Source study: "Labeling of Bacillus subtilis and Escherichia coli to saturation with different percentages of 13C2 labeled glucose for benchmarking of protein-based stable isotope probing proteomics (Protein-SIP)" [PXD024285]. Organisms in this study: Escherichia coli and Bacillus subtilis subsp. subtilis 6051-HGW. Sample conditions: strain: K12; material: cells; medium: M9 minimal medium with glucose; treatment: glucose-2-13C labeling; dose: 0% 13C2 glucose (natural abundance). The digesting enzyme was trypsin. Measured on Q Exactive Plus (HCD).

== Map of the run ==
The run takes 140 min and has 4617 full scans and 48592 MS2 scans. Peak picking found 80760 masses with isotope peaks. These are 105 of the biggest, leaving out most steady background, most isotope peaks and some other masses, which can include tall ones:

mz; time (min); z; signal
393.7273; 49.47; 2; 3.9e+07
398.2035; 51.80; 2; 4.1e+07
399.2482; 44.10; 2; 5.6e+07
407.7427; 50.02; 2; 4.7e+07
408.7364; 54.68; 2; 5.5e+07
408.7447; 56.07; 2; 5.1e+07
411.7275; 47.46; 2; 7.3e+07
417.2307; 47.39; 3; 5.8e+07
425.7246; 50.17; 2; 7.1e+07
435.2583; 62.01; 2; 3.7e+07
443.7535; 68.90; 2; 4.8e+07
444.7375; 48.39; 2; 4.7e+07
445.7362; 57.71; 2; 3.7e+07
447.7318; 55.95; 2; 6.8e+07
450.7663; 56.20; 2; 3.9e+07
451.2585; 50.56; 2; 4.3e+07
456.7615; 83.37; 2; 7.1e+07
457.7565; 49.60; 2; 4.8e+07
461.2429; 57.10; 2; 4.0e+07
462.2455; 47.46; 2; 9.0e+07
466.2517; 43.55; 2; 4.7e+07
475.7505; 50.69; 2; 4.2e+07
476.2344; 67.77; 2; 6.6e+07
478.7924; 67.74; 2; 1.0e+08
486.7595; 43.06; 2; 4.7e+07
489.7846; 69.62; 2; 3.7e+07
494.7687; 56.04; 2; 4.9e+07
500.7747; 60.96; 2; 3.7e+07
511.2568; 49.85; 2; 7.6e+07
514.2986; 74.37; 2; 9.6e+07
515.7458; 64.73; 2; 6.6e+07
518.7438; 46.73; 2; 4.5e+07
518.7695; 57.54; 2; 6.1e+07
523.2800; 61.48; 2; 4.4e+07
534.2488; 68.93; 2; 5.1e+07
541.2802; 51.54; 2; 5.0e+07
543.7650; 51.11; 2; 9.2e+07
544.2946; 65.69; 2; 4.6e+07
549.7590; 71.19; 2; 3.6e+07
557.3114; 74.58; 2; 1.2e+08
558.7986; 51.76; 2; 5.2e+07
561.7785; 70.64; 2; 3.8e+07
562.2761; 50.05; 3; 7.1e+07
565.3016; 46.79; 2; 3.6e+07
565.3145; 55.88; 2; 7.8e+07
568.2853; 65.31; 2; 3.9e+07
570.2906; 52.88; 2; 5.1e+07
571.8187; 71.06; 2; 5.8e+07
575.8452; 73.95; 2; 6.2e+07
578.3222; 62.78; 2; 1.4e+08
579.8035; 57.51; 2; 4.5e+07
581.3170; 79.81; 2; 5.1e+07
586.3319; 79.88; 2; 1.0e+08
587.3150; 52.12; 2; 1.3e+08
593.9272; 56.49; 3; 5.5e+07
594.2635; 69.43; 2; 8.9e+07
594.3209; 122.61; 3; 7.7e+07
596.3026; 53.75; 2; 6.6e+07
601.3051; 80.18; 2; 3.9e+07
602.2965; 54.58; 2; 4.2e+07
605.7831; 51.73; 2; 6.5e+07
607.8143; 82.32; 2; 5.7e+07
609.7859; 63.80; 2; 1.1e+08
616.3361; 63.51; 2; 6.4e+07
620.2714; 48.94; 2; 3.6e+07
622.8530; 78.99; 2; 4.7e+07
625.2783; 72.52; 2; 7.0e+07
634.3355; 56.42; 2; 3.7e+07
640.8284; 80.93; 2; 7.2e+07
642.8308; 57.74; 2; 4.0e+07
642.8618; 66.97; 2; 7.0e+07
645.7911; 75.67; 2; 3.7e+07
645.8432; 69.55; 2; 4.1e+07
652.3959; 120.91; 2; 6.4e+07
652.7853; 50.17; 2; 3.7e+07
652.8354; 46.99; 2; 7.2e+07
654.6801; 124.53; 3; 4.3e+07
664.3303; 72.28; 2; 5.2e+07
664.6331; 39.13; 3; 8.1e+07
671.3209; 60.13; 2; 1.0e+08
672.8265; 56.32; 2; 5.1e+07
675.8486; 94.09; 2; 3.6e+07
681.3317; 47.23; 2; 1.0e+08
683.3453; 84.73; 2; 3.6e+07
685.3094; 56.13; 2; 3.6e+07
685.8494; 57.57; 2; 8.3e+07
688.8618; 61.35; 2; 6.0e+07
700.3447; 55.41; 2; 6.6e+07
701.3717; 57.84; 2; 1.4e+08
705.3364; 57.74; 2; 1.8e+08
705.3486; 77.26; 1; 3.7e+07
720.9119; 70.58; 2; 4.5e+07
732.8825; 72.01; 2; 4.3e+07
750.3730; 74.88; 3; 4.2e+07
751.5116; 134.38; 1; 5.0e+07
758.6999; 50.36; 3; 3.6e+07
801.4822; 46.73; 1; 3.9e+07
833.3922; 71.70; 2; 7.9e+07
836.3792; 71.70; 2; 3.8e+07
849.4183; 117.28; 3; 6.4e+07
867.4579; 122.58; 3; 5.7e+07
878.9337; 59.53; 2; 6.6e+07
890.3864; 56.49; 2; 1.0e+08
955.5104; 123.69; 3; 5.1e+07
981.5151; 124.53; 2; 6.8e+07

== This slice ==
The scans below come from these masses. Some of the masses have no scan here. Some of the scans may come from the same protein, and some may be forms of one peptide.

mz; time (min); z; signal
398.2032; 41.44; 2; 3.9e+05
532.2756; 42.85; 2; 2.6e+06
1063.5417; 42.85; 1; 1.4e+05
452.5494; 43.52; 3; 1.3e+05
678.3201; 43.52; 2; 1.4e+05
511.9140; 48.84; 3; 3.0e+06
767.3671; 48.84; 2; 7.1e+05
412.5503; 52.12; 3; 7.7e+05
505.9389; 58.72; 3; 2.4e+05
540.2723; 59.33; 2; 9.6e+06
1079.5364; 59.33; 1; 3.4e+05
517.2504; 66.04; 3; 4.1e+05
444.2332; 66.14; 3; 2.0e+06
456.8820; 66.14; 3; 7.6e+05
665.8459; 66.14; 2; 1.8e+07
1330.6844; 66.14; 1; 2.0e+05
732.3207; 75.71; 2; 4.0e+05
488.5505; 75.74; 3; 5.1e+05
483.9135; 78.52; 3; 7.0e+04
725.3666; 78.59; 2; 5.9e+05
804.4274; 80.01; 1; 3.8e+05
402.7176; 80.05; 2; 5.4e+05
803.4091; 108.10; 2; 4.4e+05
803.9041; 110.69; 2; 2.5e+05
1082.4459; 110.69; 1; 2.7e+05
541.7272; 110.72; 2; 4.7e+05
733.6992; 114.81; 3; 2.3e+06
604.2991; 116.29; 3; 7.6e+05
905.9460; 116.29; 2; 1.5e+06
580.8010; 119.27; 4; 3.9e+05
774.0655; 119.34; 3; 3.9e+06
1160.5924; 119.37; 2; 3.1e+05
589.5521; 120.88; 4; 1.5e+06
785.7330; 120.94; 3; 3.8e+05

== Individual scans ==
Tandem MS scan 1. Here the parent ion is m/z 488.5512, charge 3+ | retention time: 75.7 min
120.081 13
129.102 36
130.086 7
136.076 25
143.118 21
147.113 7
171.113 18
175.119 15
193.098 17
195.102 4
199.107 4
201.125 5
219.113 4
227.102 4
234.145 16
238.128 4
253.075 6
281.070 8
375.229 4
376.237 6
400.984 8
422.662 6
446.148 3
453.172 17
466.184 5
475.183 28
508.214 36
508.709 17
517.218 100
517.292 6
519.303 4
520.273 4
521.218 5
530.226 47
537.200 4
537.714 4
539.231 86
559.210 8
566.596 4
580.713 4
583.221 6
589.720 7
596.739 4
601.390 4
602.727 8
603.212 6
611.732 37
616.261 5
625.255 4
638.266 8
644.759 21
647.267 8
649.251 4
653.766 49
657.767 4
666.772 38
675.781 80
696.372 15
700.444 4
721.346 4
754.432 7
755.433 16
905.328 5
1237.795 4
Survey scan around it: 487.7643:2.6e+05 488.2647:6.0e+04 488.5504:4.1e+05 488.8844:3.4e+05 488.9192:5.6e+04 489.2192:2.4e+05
Rank 1: IGTDPTYAPFESK with a calcium ion in place of two protons (+37.947 Da); the site is not settled (very likely, 90%)
Fragment annotation: 120.08 immonium F, 129.10 y1-H2O, 130.09 y1-NH3, 136.08 immonium Y, 143.12 a2, 147.11 y1, 171.11 b2, 234.15 y2, 530.23 y9-H2O^2, 539.23 y9^2, 638.27 y11-H2O^2, 647.27 y11^2, 666.77 y12-H2O^2, 675.78 y12^2

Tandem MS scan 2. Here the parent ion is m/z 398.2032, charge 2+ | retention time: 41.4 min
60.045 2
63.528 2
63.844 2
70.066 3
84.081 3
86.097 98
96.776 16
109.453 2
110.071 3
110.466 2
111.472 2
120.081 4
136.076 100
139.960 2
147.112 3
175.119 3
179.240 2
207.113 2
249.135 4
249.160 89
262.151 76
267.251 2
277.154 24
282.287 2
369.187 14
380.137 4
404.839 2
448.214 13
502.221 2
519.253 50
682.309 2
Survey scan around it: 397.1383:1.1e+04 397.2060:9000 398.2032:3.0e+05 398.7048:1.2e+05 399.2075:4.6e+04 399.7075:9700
Rank 1: LYAADSR (near certain, 99%)
Fragment annotation: 60.05 immonium S, 86.10 immonium L/I, 136.08 immonium Y, 175.12 y1, 249.16 a2, 262.15 y2, 277.15 b2, 448.21 y4, 502.22 y5-NH3, 519.25 y5, 682.31 y6

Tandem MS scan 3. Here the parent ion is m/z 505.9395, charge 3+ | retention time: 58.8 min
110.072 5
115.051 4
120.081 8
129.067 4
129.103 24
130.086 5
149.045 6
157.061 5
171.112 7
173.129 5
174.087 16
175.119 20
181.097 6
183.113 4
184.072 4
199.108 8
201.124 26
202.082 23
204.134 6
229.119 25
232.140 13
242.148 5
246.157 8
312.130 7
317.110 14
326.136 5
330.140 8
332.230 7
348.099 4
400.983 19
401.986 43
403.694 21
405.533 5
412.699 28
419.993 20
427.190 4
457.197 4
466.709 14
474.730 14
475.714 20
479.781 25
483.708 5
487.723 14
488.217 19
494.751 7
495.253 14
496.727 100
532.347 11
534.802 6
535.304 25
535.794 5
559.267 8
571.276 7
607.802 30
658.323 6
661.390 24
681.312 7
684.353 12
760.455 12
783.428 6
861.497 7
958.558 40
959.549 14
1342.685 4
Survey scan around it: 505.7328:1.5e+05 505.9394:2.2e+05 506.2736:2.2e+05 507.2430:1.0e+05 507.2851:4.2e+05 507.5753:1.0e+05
Rank 1: NSDIQPTVESLKGK (near certain, 99%)
Fragment annotation: 129.10 y1-H2O, 130.09 y1-NH3, 174.09 a2, 184.07 b2-H2O, 202.08 b2, 204.13 y2, 317.11 b3, 332.23 y3, 479.78 y9^2, 532.35 y5, 534.80 y10-H2O^2, 535.30 y10-NH3^2, 661.39 y6, 760.46 y7, 861.50 y8, 958.56 y9

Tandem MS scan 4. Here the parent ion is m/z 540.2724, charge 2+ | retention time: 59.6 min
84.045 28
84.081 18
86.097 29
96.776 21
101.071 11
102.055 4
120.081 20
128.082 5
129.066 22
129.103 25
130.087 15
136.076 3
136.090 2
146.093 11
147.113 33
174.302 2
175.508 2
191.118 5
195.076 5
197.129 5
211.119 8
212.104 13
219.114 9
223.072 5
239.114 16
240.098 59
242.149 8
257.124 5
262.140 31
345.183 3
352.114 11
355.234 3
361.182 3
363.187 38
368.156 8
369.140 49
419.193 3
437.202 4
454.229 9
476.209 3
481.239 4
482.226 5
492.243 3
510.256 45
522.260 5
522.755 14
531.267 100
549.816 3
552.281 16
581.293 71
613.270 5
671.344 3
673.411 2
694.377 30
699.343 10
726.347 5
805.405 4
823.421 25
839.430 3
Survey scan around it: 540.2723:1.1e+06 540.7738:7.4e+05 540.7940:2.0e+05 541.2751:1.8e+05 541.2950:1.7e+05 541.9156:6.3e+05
Rank 1: QQEIAFTDK (near certain, 99%)
Fragment annotation: 84.05 immonium E-H2O, 84.08 immonium K-NH3, 86.10 immonium L/I, 101.07 a1, 102.06 immonium E, 120.08 immonium F, 129.10 y1-H2O, 130.09 y1-NH3, 147.11 y1, 191.12 internal AF-CO, 219.11 internal AF, 239.11 b2-H2O, 240.10 b2-NH3, 257.12 b2, 262.14 y2, 363.19 y3, 368.16 b3-H2O, 369.14 b3-NH3, 481.24 b4-H2O, 482.23 b4-NH3, 492.24 y4-H2O, 510.26 y4, 531.27 precursor-H2O^2, 552.28 b5-H2O, 581.29 y5, 694.38 y6, 699.34 b6-H2O, 805.41 y7-H2O, 823.42 y7

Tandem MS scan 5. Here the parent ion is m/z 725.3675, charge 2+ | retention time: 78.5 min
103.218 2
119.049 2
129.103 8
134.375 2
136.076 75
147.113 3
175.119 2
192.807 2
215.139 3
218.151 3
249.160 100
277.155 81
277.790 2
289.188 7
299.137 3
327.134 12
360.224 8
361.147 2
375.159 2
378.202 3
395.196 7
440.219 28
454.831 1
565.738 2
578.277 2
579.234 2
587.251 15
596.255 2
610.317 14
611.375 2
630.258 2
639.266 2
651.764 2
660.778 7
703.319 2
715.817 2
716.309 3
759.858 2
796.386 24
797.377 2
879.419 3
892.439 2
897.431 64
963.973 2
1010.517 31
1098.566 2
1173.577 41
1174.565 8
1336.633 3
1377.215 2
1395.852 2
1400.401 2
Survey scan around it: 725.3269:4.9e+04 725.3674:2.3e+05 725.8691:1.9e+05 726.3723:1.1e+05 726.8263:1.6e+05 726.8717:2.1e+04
Rank 1: IYYITADSYAAAK (near certain, 99%)
Fragment annotation: 129.10 y1-H2O, 136.08 immonium Y, 147.11 y1, 215.14 internal IT, 218.15 y2, 249.16 a2, 277.16 b2, 289.19 y3, 299.14 internal YY-CO, 327.13 internal YY, 360.22 y4, 378.20 internal YIT, 440.22 b3, 610.32 y6, 796.39 y8, 879.42 y9-H2O, 897.43 y9, 1010.52 y10, 1173.58 y11, 1336.63 y12

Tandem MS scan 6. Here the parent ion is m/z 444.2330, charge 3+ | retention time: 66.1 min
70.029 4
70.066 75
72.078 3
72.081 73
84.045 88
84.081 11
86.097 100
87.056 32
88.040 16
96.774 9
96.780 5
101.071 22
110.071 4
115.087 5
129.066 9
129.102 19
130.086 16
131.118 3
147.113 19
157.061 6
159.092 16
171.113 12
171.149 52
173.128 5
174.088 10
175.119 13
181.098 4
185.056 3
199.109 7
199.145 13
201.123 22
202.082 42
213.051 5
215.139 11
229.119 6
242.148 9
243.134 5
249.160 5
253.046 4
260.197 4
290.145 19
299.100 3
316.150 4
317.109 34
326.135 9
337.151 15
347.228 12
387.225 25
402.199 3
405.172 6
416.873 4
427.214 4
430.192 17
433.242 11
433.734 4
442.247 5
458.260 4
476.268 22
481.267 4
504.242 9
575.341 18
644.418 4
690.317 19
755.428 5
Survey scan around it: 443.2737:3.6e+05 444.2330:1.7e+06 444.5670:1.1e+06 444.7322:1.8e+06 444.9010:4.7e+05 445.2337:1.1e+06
Relative to scan 3, this peptide measures about 185.12 Da lighter. Shared peaks include that scan's b2 and b3. Moved by the same mass, divided by the ion's charge: that scan's y3 to 147.11 (y1 here), y5 to 347.23 (y3 here), y6 to 476.27 (y4 here), y7 to 575.34 (y5 here), y9^2 to 387.23 (y7^2 here).
Rank 1: NSDIQPTVESLK (near certain, 99%)
Fragment annotation: 70.07 immonium P, 72.08 immonium V, 84.05 immonium E-H2O, 84.08 immonium K-NH3, 86.10 immonium L/I, 87.06 a1, 88.04 immonium D, 101.07 immonium Q, 129.10 y1-H2O, 130.09 y1-NH3, 147.11 y1, 171.11 internal PT-CO, 173.13 internal TV-CO, 174.09 a2, 181.10 internal PT-H2O, 185.06 b2-NH3, 199.11 internal PT, 201.12 internal TV, 202.08 b2, 229.12 internal DI, 242.15 internal IQ, 260.20 y2, 299.10 b3-H2O, 316.15 internal SDI, 317.11 b3, 347.23 y3, 387.23 y7^2, 402.20 a4, 430.19 b4, 442.25 y8-H2O^2, 458.26 y4-H2O, 476.27 y4, 575.34 y5, 755.43 y7-H2O

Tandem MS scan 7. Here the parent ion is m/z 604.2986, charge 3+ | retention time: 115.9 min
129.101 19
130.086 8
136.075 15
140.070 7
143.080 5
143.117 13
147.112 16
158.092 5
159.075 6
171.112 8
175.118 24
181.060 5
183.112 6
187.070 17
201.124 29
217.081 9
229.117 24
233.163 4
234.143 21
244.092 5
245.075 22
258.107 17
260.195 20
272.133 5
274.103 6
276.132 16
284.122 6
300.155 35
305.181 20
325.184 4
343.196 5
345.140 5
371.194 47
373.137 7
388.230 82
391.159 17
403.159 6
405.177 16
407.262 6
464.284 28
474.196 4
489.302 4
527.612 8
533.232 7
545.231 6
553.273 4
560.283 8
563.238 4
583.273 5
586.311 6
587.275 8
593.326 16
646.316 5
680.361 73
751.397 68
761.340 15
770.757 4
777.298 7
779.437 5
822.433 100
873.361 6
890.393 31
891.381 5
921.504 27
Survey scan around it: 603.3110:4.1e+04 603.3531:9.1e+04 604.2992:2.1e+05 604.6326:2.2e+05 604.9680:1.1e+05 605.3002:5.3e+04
Rank 1: IDAAFQDEVAASEGFLK (near certain, 99%)
Fragment annotation: 129.10 y1-H2O, 130.09 y1-NH3, 143.08 internal AA, 143.12 internal VA-CO, 147.11 y1, 159.08 internal AS, 171.11 internal VA, 187.07 internal DA, 201.12 a2, 217.08 internal SE, 229.12 b2, 244.09 internal QD, 245.08 internal DE, 258.11 internal DAA, 260.20 y2, 274.10 internal SEG, 276.13 internal FQ, 300.16 b3, 343.20 a4, 345.14 internal ASEG, 371.19 b4, 391.16 internal FQD, 405.18 internal DAAF, 407.26 y3, 464.28 y4, 593.33 y5, 646.32 b6, 680.36 y6, 751.40 y7, 761.34 b7, 822.43 y8, 873.36 b8-NH3, 890.39 b8, 921.50 y9

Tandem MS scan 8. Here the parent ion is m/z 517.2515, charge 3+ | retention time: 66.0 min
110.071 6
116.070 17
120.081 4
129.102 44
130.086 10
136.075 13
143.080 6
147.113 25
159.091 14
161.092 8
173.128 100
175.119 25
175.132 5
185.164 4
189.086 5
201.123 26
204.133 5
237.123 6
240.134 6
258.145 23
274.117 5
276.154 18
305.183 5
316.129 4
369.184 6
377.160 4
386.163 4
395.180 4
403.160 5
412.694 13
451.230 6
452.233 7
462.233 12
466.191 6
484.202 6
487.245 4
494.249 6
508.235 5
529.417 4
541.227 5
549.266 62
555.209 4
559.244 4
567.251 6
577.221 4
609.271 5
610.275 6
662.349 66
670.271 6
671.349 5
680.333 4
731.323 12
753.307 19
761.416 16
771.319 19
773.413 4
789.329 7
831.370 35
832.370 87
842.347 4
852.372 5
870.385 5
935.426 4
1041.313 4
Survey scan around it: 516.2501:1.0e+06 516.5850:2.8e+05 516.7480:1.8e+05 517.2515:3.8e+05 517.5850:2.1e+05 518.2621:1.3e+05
Rank 1: EEKDGETVISWEK (near certain, 99%)
Fragment annotation: 129.10 y1-H2O, 130.09 y1-NH3, 147.11 y1, 159.09 immonium W, 258.15 y2-H2O, 276.15 y2, 386.16 b7-H2O^2, 403.16 internal SWE, 462.23 y3, 484.20 b4-H2O, 541.23 b5-H2O, 549.27 y4, 662.35 y5, 670.27 b6-H2O, 761.42 y6, 771.32 b7-H2O, 789.33 b7, 870.39 b8-H2O

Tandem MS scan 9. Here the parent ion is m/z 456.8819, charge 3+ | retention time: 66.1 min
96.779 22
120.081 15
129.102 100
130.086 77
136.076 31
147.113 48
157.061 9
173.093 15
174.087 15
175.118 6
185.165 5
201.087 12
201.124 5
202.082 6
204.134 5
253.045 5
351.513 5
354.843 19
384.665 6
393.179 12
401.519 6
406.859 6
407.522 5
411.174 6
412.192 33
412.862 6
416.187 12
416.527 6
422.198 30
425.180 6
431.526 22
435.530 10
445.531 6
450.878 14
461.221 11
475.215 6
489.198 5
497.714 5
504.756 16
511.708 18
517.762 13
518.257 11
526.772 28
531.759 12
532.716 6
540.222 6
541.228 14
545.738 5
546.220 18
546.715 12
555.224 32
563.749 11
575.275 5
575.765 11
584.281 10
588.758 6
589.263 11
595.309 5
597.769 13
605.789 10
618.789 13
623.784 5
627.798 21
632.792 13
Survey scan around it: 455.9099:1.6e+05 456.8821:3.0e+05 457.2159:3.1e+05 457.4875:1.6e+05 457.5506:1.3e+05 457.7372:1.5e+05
Rank 1: NSDIQPTVESLK with a calcium ion in place of two protons (+37.947 Da); the site is not settled (long shot, 25%)
Fragment annotation: 129.10 y1-H2O, 130.09 y1-NH3, 147.11 y1, 174.09 a2, 202.08 b2, 351.51 y9^3, 450.88 precursor-H2O^3, 461.22 y8-H2O^2, 517.76 y9-H2O^2, 518.26 y9-NH3^2, 526.77 y9^2, 541.23 b5-NH3, 575.28 y10-H2O^2, 575.77 y10-NH3^2, 584.28 y10^2, 618.79 y11-H2O^2, 627.80 y11^2

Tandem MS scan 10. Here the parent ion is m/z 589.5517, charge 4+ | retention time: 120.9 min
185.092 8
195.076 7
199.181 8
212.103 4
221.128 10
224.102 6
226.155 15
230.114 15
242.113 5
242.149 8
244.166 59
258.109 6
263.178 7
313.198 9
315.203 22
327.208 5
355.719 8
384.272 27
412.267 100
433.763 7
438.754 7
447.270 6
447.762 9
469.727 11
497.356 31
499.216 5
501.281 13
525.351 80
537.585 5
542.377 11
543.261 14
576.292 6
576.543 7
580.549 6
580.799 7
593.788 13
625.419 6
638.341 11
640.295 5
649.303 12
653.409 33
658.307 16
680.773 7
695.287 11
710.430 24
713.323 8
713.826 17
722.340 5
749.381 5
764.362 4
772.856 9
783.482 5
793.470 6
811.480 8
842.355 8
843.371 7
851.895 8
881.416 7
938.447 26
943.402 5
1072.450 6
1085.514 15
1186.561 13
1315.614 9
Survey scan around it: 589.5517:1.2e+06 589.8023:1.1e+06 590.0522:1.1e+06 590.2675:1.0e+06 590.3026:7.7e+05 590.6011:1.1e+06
Rank 1: RVGVLQGTTQETFGNEHWAPK (near certain, 99%)
Fragment annotation: 212.10 internal TQ-H2O, 226.16 y2-H2O, 230.11 internal TQ, 242.15 internal LQ, 244.17 y2, 258.11 internal QE, 263.18 b5^2, 313.20 b3, 315.20 y3, 327.21 b6^2, 355.72 b7^2, 384.27 a4, 412.27 b4, 447.76 b9-H2O^2, 469.73 y8^2, 497.36 a5, 501.28 y4, 525.35 b5, 543.26 y9^2, 593.79 y10^2, 638.34 y5, 649.30 y11-H2O^2, 653.41 b6, 658.31 y11^2, 710.43 b7, 713.83 y12-NH3^2, 722.34 y12^2, 772.86 y13^2, 783.48 a8, 793.47 b8-H2O, 811.48 b8, 851.90 y15^2, 938.45 y8, 1085.51 y9, 1186.56 y10, 1315.61 y11

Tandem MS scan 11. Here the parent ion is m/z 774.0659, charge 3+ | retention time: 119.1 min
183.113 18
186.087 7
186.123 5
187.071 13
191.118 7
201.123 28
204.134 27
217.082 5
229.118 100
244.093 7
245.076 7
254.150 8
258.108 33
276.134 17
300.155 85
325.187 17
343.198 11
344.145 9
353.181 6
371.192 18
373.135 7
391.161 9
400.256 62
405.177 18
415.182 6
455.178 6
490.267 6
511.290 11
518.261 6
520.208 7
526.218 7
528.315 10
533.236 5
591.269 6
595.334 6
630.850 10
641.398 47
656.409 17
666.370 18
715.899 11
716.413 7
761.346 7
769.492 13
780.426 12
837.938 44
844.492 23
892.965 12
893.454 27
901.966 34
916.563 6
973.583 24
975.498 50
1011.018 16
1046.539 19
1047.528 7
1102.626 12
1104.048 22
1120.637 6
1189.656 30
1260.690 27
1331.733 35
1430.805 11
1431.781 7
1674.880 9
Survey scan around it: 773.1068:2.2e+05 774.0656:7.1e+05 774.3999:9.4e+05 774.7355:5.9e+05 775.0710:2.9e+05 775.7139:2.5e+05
Compared with scan 7, the neutral mass is about 509.30 Da heavier. Shared peaks include that scan's b2, b3, b4 and b7. Moved by the same mass: that scan's y1 to 656.41 (y6 here), y2 to 769.49 (y7 here), y3 to 916.56 (y8 here), y4 to 973.58 (y9 here), y5 to 1102.63 (y10 here).
Rank 1: IDAAFQDEVAASEGFLKQPVGK (near certain, 99%)
Fragment annotation: 186.12 y2-H2O, 187.07 internal DA, 201.12 a2, 204.13 y2, 217.08 internal SE, 229.12 b2, 244.09 internal QD, 245.08 internal DE, 254.15 internal PVG, 258.11 internal DAA, 276.13 internal FQ, 300.16 b3, 325.19 internal QPV, 343.20 a4, 344.15 internal DEV, 353.18 b4-H2O, 371.19 b4, 373.14 internal QDE, 391.16 internal FQD, 400.26 y4, 405.18 internal DAAF, 415.18 internal DEVA, 490.27 a5, 511.29 y5-NH3, 518.26 b5, 528.32 y5, 595.33 y11^2, 630.85 y12^2, 656.41 y6, 666.37 y13^2, 715.90 y14^2, 761.35 b7, 769.49 y7, 780.43 y15^2, 837.94 y16^2, 892.97 y17-H2O^2, 893.45 y17-NH3^2, 901.97 y17^2, 916.56 y8, 973.58 y9, 975.50 y18^2, 1011.02 y19^2, 1046.54 y20^2, 1102.63 y10, 1104.05 y21^2, 1189.66 y11, 1260.69 y12, 1331.73 y13, 1430.81 y14, 1674.88 y16

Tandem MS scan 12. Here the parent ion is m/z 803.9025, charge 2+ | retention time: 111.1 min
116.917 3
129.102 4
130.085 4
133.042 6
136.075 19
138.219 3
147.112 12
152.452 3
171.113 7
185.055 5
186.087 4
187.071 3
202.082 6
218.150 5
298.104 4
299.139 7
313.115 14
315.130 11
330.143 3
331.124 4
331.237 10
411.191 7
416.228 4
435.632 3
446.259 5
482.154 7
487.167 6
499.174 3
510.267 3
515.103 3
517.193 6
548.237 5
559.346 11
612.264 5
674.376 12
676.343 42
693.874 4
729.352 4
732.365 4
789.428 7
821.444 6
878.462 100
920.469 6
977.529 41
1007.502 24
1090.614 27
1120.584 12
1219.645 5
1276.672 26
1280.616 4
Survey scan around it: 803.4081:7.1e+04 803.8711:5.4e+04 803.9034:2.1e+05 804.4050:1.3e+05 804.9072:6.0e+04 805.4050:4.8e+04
Rank 1: N(deam)SQGELVGFDIDLAK (very likely, 90%); NSQ(deam)GELVGFDIDLAK (long shot, 10%)
Fragment annotation (first sequence): 129.10 y1-H2O, 130.09 y1-NH3, 147.11 y1, 185.06 b2-H2O, 186.09 internal QG, 187.07 internal GE, 218.15 y2, 313.12 b3-H2O, 315.13 internal QGE, 331.12 b3, 331.24 y3, 446.26 y4, 499.17 b5-H2O, 517.19 b5, 559.35 y5, 612.26 b6-H2O, 674.38 y6, 693.87 y13-H2O^2, 729.35 b7, 821.44 y7, 878.46 y8, 977.53 y9, 1090.61 y10, 1219.65 y11, 1276.67 y12

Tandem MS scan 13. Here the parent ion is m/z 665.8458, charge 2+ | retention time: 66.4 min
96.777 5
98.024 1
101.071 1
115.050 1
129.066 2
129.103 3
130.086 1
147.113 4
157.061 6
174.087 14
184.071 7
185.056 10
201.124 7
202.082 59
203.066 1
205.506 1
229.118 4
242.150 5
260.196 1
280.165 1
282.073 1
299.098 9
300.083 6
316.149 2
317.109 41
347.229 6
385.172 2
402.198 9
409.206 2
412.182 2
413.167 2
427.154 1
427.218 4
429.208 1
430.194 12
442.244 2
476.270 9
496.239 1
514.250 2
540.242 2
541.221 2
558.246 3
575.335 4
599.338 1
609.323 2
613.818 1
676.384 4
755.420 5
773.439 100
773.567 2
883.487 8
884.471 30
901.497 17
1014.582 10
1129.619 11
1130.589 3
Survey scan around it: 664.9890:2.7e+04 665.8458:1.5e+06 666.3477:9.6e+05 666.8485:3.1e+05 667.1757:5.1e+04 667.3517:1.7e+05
Same neutral mass as scan 6, in a different charge state and at about the same time. Recurring here: that scan's b2, b3, b4, y1, y2, y3, y4 and y5.
Rank 1: NSDIQPTVESLK (near certain, 99%)
Fragment annotation: 101.07 immonium Q, 129.10 y1-H2O, 130.09 y1-NH3, 147.11 y1, 174.09 a2, 184.07 b2-H2O, 185.06 b2-NH3, 201.12 internal TV, 202.08 b2, 203.07 internal SD, 229.12 internal DI, 242.15 internal IQ, 260.20 y2, 299.10 b3-H2O, 300.08 b3-NH3, 316.15 internal SDI, 317.11 b3, 347.23 y3, 402.20 a4, 412.18 b4-H2O, 413.17 b4-NH3, 427.22 internal PTVE, 430.19 b4, 442.24 y8-H2O^2, 476.27 y4, 514.25 internal PTVES, 540.24 b5-H2O, 541.22 b5-NH3, 558.25 b5, 575.34 y5, 676.38 y6, 773.44 y7, 883.49 y8-H2O, 884.47 y8-NH3, 901.50 y8, 1014.58 y9, 1129.62 y10

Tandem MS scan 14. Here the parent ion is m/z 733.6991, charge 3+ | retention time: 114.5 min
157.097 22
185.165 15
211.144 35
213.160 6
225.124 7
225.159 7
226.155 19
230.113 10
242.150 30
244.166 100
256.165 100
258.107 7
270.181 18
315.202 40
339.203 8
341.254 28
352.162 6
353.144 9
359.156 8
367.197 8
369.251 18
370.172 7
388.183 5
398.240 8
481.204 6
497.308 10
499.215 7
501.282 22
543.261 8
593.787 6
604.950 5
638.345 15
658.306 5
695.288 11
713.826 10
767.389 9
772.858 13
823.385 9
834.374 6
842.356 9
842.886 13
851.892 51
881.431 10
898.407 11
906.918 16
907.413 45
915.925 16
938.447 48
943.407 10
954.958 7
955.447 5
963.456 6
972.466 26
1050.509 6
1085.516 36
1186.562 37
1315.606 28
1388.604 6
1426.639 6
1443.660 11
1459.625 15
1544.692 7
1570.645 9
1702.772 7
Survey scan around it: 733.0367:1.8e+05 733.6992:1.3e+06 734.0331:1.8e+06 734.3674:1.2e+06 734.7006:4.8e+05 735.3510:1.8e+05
Compared with scan 10, the neutral mass is about 156.10 Da lighter. The peaks in common include that scan's y9, y9^2, y10, y10^2, y11, y11^2, y13^2 and y15^2. Moved by the same mass: scan 10's b3 to 157.10 (b2 here), b4 to 256.17 (b3 here), b5 to 369.25 (b4 here), b6 to 497.31 (b5 here).
Rank 1: VGVLQGTTQETFGNEHWAPK (near certain, 99%)
Fragment annotation: 157.10 b2, 185.17 internal VL-CO, 213.16 internal VL, 226.16 y2-H2O, 230.11 internal TQ, 242.15 internal LQ, 244.17 y2, 256.17 b3, 258.11 internal QE, 270.18 internal GVL, 315.20 y3, 341.25 a4, 359.16 internal TQE, 369.25 b4, 388.18 internal QGTT, 398.24 internal GVLQ, 497.31 b5, 501.28 y4, 543.26 y9^2, 593.79 y10^2, 638.35 y5, 658.31 y11^2, 713.83 y12-NH3^2, 767.39 y6, 772.86 y13^2, 823.39 y14^2, 842.89 y15-H2O^2, 851.89 y15^2, 881.43 y7, 906.92 y16-H2O^2, 907.41 y16-NH3^2, 915.93 y16^2, 938.45 y8, 963.46 y17-H2O^2, 972.47 y17^2, 1050.51 y19^2, 1085.52 y9, 1186.56 y10, 1315.61 y11, 1426.64 y12-NH3, 1443.66 y12, 1702.77 y15

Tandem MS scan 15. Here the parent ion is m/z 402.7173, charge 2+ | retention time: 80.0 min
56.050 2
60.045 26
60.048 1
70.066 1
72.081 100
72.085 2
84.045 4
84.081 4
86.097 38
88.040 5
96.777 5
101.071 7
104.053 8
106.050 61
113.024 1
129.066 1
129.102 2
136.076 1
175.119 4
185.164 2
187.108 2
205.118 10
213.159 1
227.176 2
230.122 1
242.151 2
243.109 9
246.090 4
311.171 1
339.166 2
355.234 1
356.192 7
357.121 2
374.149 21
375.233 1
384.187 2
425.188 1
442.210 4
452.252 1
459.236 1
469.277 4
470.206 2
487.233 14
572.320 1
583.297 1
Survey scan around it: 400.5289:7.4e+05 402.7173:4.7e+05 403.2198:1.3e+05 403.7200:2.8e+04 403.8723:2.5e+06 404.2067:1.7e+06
Rank 1: MNQLLVS (near certain, 98%)
Fragment annotation: 60.05 immonium S, 72.08 immonium V, 84.05 immonium Q-NH3, 86.10 immonium L/I, 88.04 y1-H2O, 101.07 immonium Q, 104.05 immonium M, 106.05 y1, 185.16 internal LV-CO, 187.11 y2-H2O, 205.12 y2, 213.16 internal LV, 227.18 internal LL, 242.15 internal QL, 243.11 internal NQ, 246.09 b2, 355.23 internal QLL, 356.19 internal NQL, 357.12 b3-NH3, 374.15 b3, 459.24 a4, 469.28 internal NQLL, 470.21 b4-NH3, 487.23 b4

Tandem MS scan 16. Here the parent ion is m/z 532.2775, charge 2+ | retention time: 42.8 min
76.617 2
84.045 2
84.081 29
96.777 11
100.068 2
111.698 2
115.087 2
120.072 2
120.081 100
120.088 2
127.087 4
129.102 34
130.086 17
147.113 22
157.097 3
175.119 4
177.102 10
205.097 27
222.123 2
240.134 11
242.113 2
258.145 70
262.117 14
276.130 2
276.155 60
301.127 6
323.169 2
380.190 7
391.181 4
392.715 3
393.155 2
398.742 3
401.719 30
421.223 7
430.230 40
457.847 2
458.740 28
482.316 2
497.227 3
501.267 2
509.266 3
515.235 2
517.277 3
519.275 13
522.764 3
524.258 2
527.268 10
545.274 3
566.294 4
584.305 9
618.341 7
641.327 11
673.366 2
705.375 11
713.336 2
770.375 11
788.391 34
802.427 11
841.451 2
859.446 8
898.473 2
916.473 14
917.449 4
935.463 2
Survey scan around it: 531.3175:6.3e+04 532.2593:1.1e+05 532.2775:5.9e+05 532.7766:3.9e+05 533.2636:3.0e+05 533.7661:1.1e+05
Rank 1: FGGPSVKDEK (very likely, 90%)
Fragment annotation: 84.05 immonium E-H2O, 84.08 immonium K-NH3, 120.08 immonium F, 129.10 y1-H2O, 130.09 y1-NH3, 147.11 y1, 177.10 a2, 205.10 b2, 242.11 internal GPS, 258.15 y2-H2O, 262.12 b3, 276.16 y2, 391.18 y3, 392.72 y7-H2O^2, 401.72 y7^2, 421.22 y8-H2O^2, 430.23 y8^2, 458.74 y9^2, 501.27 y4-H2O, 517.28 a6, 519.28 y4, 545.27 b6, 618.34 y5, 673.37 b7, 705.38 y6, 770.38 b8-H2O, 788.39 b8, 802.43 y7, 859.45 y8, 916.47 y9

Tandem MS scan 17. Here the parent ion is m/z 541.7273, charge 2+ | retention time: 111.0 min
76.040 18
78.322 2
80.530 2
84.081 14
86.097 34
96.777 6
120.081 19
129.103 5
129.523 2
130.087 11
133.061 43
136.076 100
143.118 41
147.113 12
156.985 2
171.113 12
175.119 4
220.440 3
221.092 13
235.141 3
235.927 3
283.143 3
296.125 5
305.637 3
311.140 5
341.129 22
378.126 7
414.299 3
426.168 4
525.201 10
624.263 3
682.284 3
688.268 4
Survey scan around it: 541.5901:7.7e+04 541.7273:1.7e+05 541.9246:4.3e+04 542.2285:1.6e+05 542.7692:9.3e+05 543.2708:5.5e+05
Rank 1: YFDFDVYGG (near certain, 99%)
Fragment annotation: 76.04 y1, 120.08 immonium F, 133.06 y2, 136.08 immonium Y, 221.09 internal YG, 283.14 a2, 296.13 y3, 311.14 b2, 426.17 b3, 525.20 internal FDFD, 688.27 b5

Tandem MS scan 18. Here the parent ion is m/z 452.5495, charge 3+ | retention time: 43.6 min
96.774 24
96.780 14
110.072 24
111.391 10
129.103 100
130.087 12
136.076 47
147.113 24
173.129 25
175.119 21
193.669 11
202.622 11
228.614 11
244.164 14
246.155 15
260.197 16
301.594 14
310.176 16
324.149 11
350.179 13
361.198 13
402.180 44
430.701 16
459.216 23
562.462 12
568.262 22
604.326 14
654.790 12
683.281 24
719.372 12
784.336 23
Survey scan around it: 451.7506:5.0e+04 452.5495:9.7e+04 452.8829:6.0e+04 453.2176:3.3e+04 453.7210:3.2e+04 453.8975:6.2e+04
Rank 1: NKSEITDEEYK (near certain, 99%)
Fragment annotation: 129.10 y1-H2O, 130.09 y1-NH3, 136.08 immonium Y, 147.11 y1, 310.18 y2, 459.22 b4, 568.26 y4, 683.28 y5, 784.34 y6

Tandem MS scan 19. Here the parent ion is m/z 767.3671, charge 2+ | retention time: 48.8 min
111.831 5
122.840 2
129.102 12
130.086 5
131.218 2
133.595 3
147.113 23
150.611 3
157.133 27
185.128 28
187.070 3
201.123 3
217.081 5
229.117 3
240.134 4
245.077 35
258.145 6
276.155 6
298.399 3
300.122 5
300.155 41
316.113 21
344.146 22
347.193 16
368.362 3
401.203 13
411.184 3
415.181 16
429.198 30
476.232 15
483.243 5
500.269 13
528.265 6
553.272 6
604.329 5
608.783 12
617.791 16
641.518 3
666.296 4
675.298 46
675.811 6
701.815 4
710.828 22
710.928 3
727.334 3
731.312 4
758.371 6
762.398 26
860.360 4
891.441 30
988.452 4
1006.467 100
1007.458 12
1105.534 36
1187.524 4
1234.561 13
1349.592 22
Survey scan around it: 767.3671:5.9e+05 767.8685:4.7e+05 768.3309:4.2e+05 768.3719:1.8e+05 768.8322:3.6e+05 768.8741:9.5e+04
Rank 1: LADEVDESAKEAEK (near certain, 99%)
Fragment annotation: 129.10 y1-H2O, 130.09 y1-NH3, 147.11 y1, 157.13 a2, 185.13 b2, 187.07 internal AD, 201.12 internal EV-CO, 217.08 internal ES, 229.12 internal EV, 245.08 internal DE, 258.15 y2-H2O, 276.16 y2, 300.16 b3, 316.11 internal ADE, 344.15 internal DEV, 347.19 y3, 401.20 a4, 411.18 b4-H2O, 415.18 internal ADEV, 429.20 b4, 476.23 y4, 500.27 a5, 528.27 b5, 553.27 y10^2, 604.33 y5, 608.78 y11-H2O^2, 617.79 y11^2, 666.30 y12-H2O^2, 701.82 y13-H2O^2, 710.83 y13^2, 762.40 y7, 891.44 y8, 988.45 y9-H2O, 1006.47 y9, 1105.53 y10, 1349.59 y12

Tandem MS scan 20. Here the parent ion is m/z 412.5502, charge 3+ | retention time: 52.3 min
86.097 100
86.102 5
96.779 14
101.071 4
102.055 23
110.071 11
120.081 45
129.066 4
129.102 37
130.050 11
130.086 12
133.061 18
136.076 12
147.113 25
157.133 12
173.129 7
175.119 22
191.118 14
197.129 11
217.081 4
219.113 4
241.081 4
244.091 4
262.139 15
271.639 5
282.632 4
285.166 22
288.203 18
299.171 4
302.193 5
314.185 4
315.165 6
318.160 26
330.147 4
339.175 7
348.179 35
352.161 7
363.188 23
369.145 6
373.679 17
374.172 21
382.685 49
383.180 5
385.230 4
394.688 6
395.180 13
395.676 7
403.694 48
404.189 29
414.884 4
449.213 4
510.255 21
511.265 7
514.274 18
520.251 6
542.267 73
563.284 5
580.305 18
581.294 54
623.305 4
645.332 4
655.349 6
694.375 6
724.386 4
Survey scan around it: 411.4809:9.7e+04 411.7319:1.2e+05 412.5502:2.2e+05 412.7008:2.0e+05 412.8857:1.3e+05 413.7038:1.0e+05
Relative to scan 4, this peptide measures about 156.10 Da heavier. Recurring here: that scan's y1, y2, y3, y4, y5 and y6.
Rank 1: RQQEIAFTDK (near certain, 99%)
Fragment annotation: 86.10 immonium L/I, 101.07 immonium Q, 102.06 immonium E, 120.08 immonium F, 129.10 y1-H2O, 130.09 y1-NH3, 147.11 y1, 191.12 internal AF-CO, 217.08 internal TD, 219.11 internal AF, 262.14 y2, 271.64 b4^2, 285.17 b2, 339.18 y6-NH3^2, 363.19 y3, 385.23 a3, 403.69 y7-NH3^2, 510.26 y4, 514.27 a4, 542.27 b4, 563.28 y5-H2O, 581.29 y5, 655.35 b5, 694.38 y6

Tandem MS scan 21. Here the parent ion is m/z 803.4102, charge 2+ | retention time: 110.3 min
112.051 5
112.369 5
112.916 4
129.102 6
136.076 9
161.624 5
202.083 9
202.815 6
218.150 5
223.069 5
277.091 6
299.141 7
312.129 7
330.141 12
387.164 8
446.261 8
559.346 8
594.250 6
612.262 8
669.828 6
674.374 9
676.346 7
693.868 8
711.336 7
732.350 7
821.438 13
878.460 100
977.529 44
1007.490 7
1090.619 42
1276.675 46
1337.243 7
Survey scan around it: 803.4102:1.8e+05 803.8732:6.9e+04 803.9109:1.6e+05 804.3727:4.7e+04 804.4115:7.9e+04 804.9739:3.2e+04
Against scan 12, the neutral mass is about 0.98 Da lighter. Recurring here: that scan's y4, y5, y6, y7, y8, y9, y10 and y12. Shifted by that mass: that scan's b3 to 330.14.
Rank 1: NSQGELVGFDIDLAK (near certain, 99%)
Fragment annotation: 129.10 y1-H2O, 202.08 b2, 218.15 y2, 312.13 b3-H2O, 330.14 b3, 387.16 b4, 446.26 y4, 559.35 y5, 612.26 b6-NH3, 674.37 y6, 693.87 y13-H2O^2, 711.34 b7-NH3, 821.44 y7, 878.46 y8, 977.53 y9, 1090.62 y10, 1276.68 y12

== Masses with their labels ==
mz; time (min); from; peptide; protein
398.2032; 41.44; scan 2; LYAADSR; hisJ (or a close relative)
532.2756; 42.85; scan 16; FGGPSVKDEK; hisJ
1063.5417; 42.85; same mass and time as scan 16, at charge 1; FGGPSVKDEK; hisJ
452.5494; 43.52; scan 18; NKSEITDEEYK; htpG
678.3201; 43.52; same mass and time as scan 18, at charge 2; NKSEITDEEYK; htpG
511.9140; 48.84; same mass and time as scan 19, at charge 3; LADEVDESAKEAEK; htpG
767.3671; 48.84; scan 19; LADEVDESAKEAEK; htpG
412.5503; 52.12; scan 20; RQQEIAFTDK; hisJ
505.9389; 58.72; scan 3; NSDIQPTVESLKGK; hisJ
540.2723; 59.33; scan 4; QQEIAFTDK; hisJ
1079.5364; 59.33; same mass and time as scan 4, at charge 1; QQEIAFTDK; hisJ
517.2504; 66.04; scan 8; EEKDGETVISWEK; htpG
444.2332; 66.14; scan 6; NSDIQPTVESLK; hisJ
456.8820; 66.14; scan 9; NSDIQPTVESLK, carrying a calcium ion in place of two protons (+37.947 Da) at an undetermined site (only a guess); hisJ, if the peptide is right
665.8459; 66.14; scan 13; NSDIQPTVESLK; hisJ
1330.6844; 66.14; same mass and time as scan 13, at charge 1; NSDIQPTVESLK; hisJ
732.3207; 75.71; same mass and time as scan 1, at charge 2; IGTDPTYAPFESK plus a calcium ion in place of two protons (+37.947 Da), site not determined; hisJ
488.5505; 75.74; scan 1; IGTDPTYAPFESK with a calcium ion in place of two protons (+37.947 Da); the site is not settled; hisJ
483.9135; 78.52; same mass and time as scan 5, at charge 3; IYYITADSYAAAK; htpG
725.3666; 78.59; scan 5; IYYITADSYAAAK; htpG
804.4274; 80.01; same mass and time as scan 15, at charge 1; MNQLLVS; htpG
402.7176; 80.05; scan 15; MNQLLVS; htpG
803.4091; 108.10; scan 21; NSQGELVGFDIDLAK; hisJ
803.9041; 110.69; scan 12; N(deam)SQGELVGFDIDLAK (site uncertain); hisJ
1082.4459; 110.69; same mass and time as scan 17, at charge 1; YFDFDVYGG; hisJ
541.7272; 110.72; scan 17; YFDFDVYGG; hisJ
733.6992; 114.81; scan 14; VGVLQGTTQETFGNEHWAPK; hisJ
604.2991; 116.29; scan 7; IDAAFQDEVAASEGFLK; hisJ
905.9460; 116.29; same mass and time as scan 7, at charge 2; IDAAFQDEVAASEGFLK; hisJ
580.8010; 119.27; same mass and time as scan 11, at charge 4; IDAAFQDEVAASEGFLKQPVGK; hisJ
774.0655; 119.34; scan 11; IDAAFQDEVAASEGFLKQPVGK; hisJ
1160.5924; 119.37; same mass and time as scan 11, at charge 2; IDAAFQDEVAASEGFLKQPVGK; hisJ
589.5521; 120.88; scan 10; RVGVLQGTTQETFGNEHWAPK; hisJ
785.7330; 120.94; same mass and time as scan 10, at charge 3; RVGVLQGTTQETFGNEHWAPK; hisJ

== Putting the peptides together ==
- Scans 1, 2, 3, 4, 6, 7, 10, 11, 12, 13, 14, 16, 17, 20 and 21: 13 peptides of Histidine-binding periplasmic protein (hisJ, P0AEU2). These scans cover residues 30-57, 99-115, 121-155, 177-198, 202-211 and 252-260 of its 260 residues. 1 of the peptides could also come from a close relative. Scan 9 may belong here too.
- Scans 5, 8, 15, 18 and 19: 5 peptides of Chaperone protein HtpG (htpG, P0A6Z5). These scans cover residues 214-226, 237-247, 430-442, 493-506 and 618-624 of its 624 residues.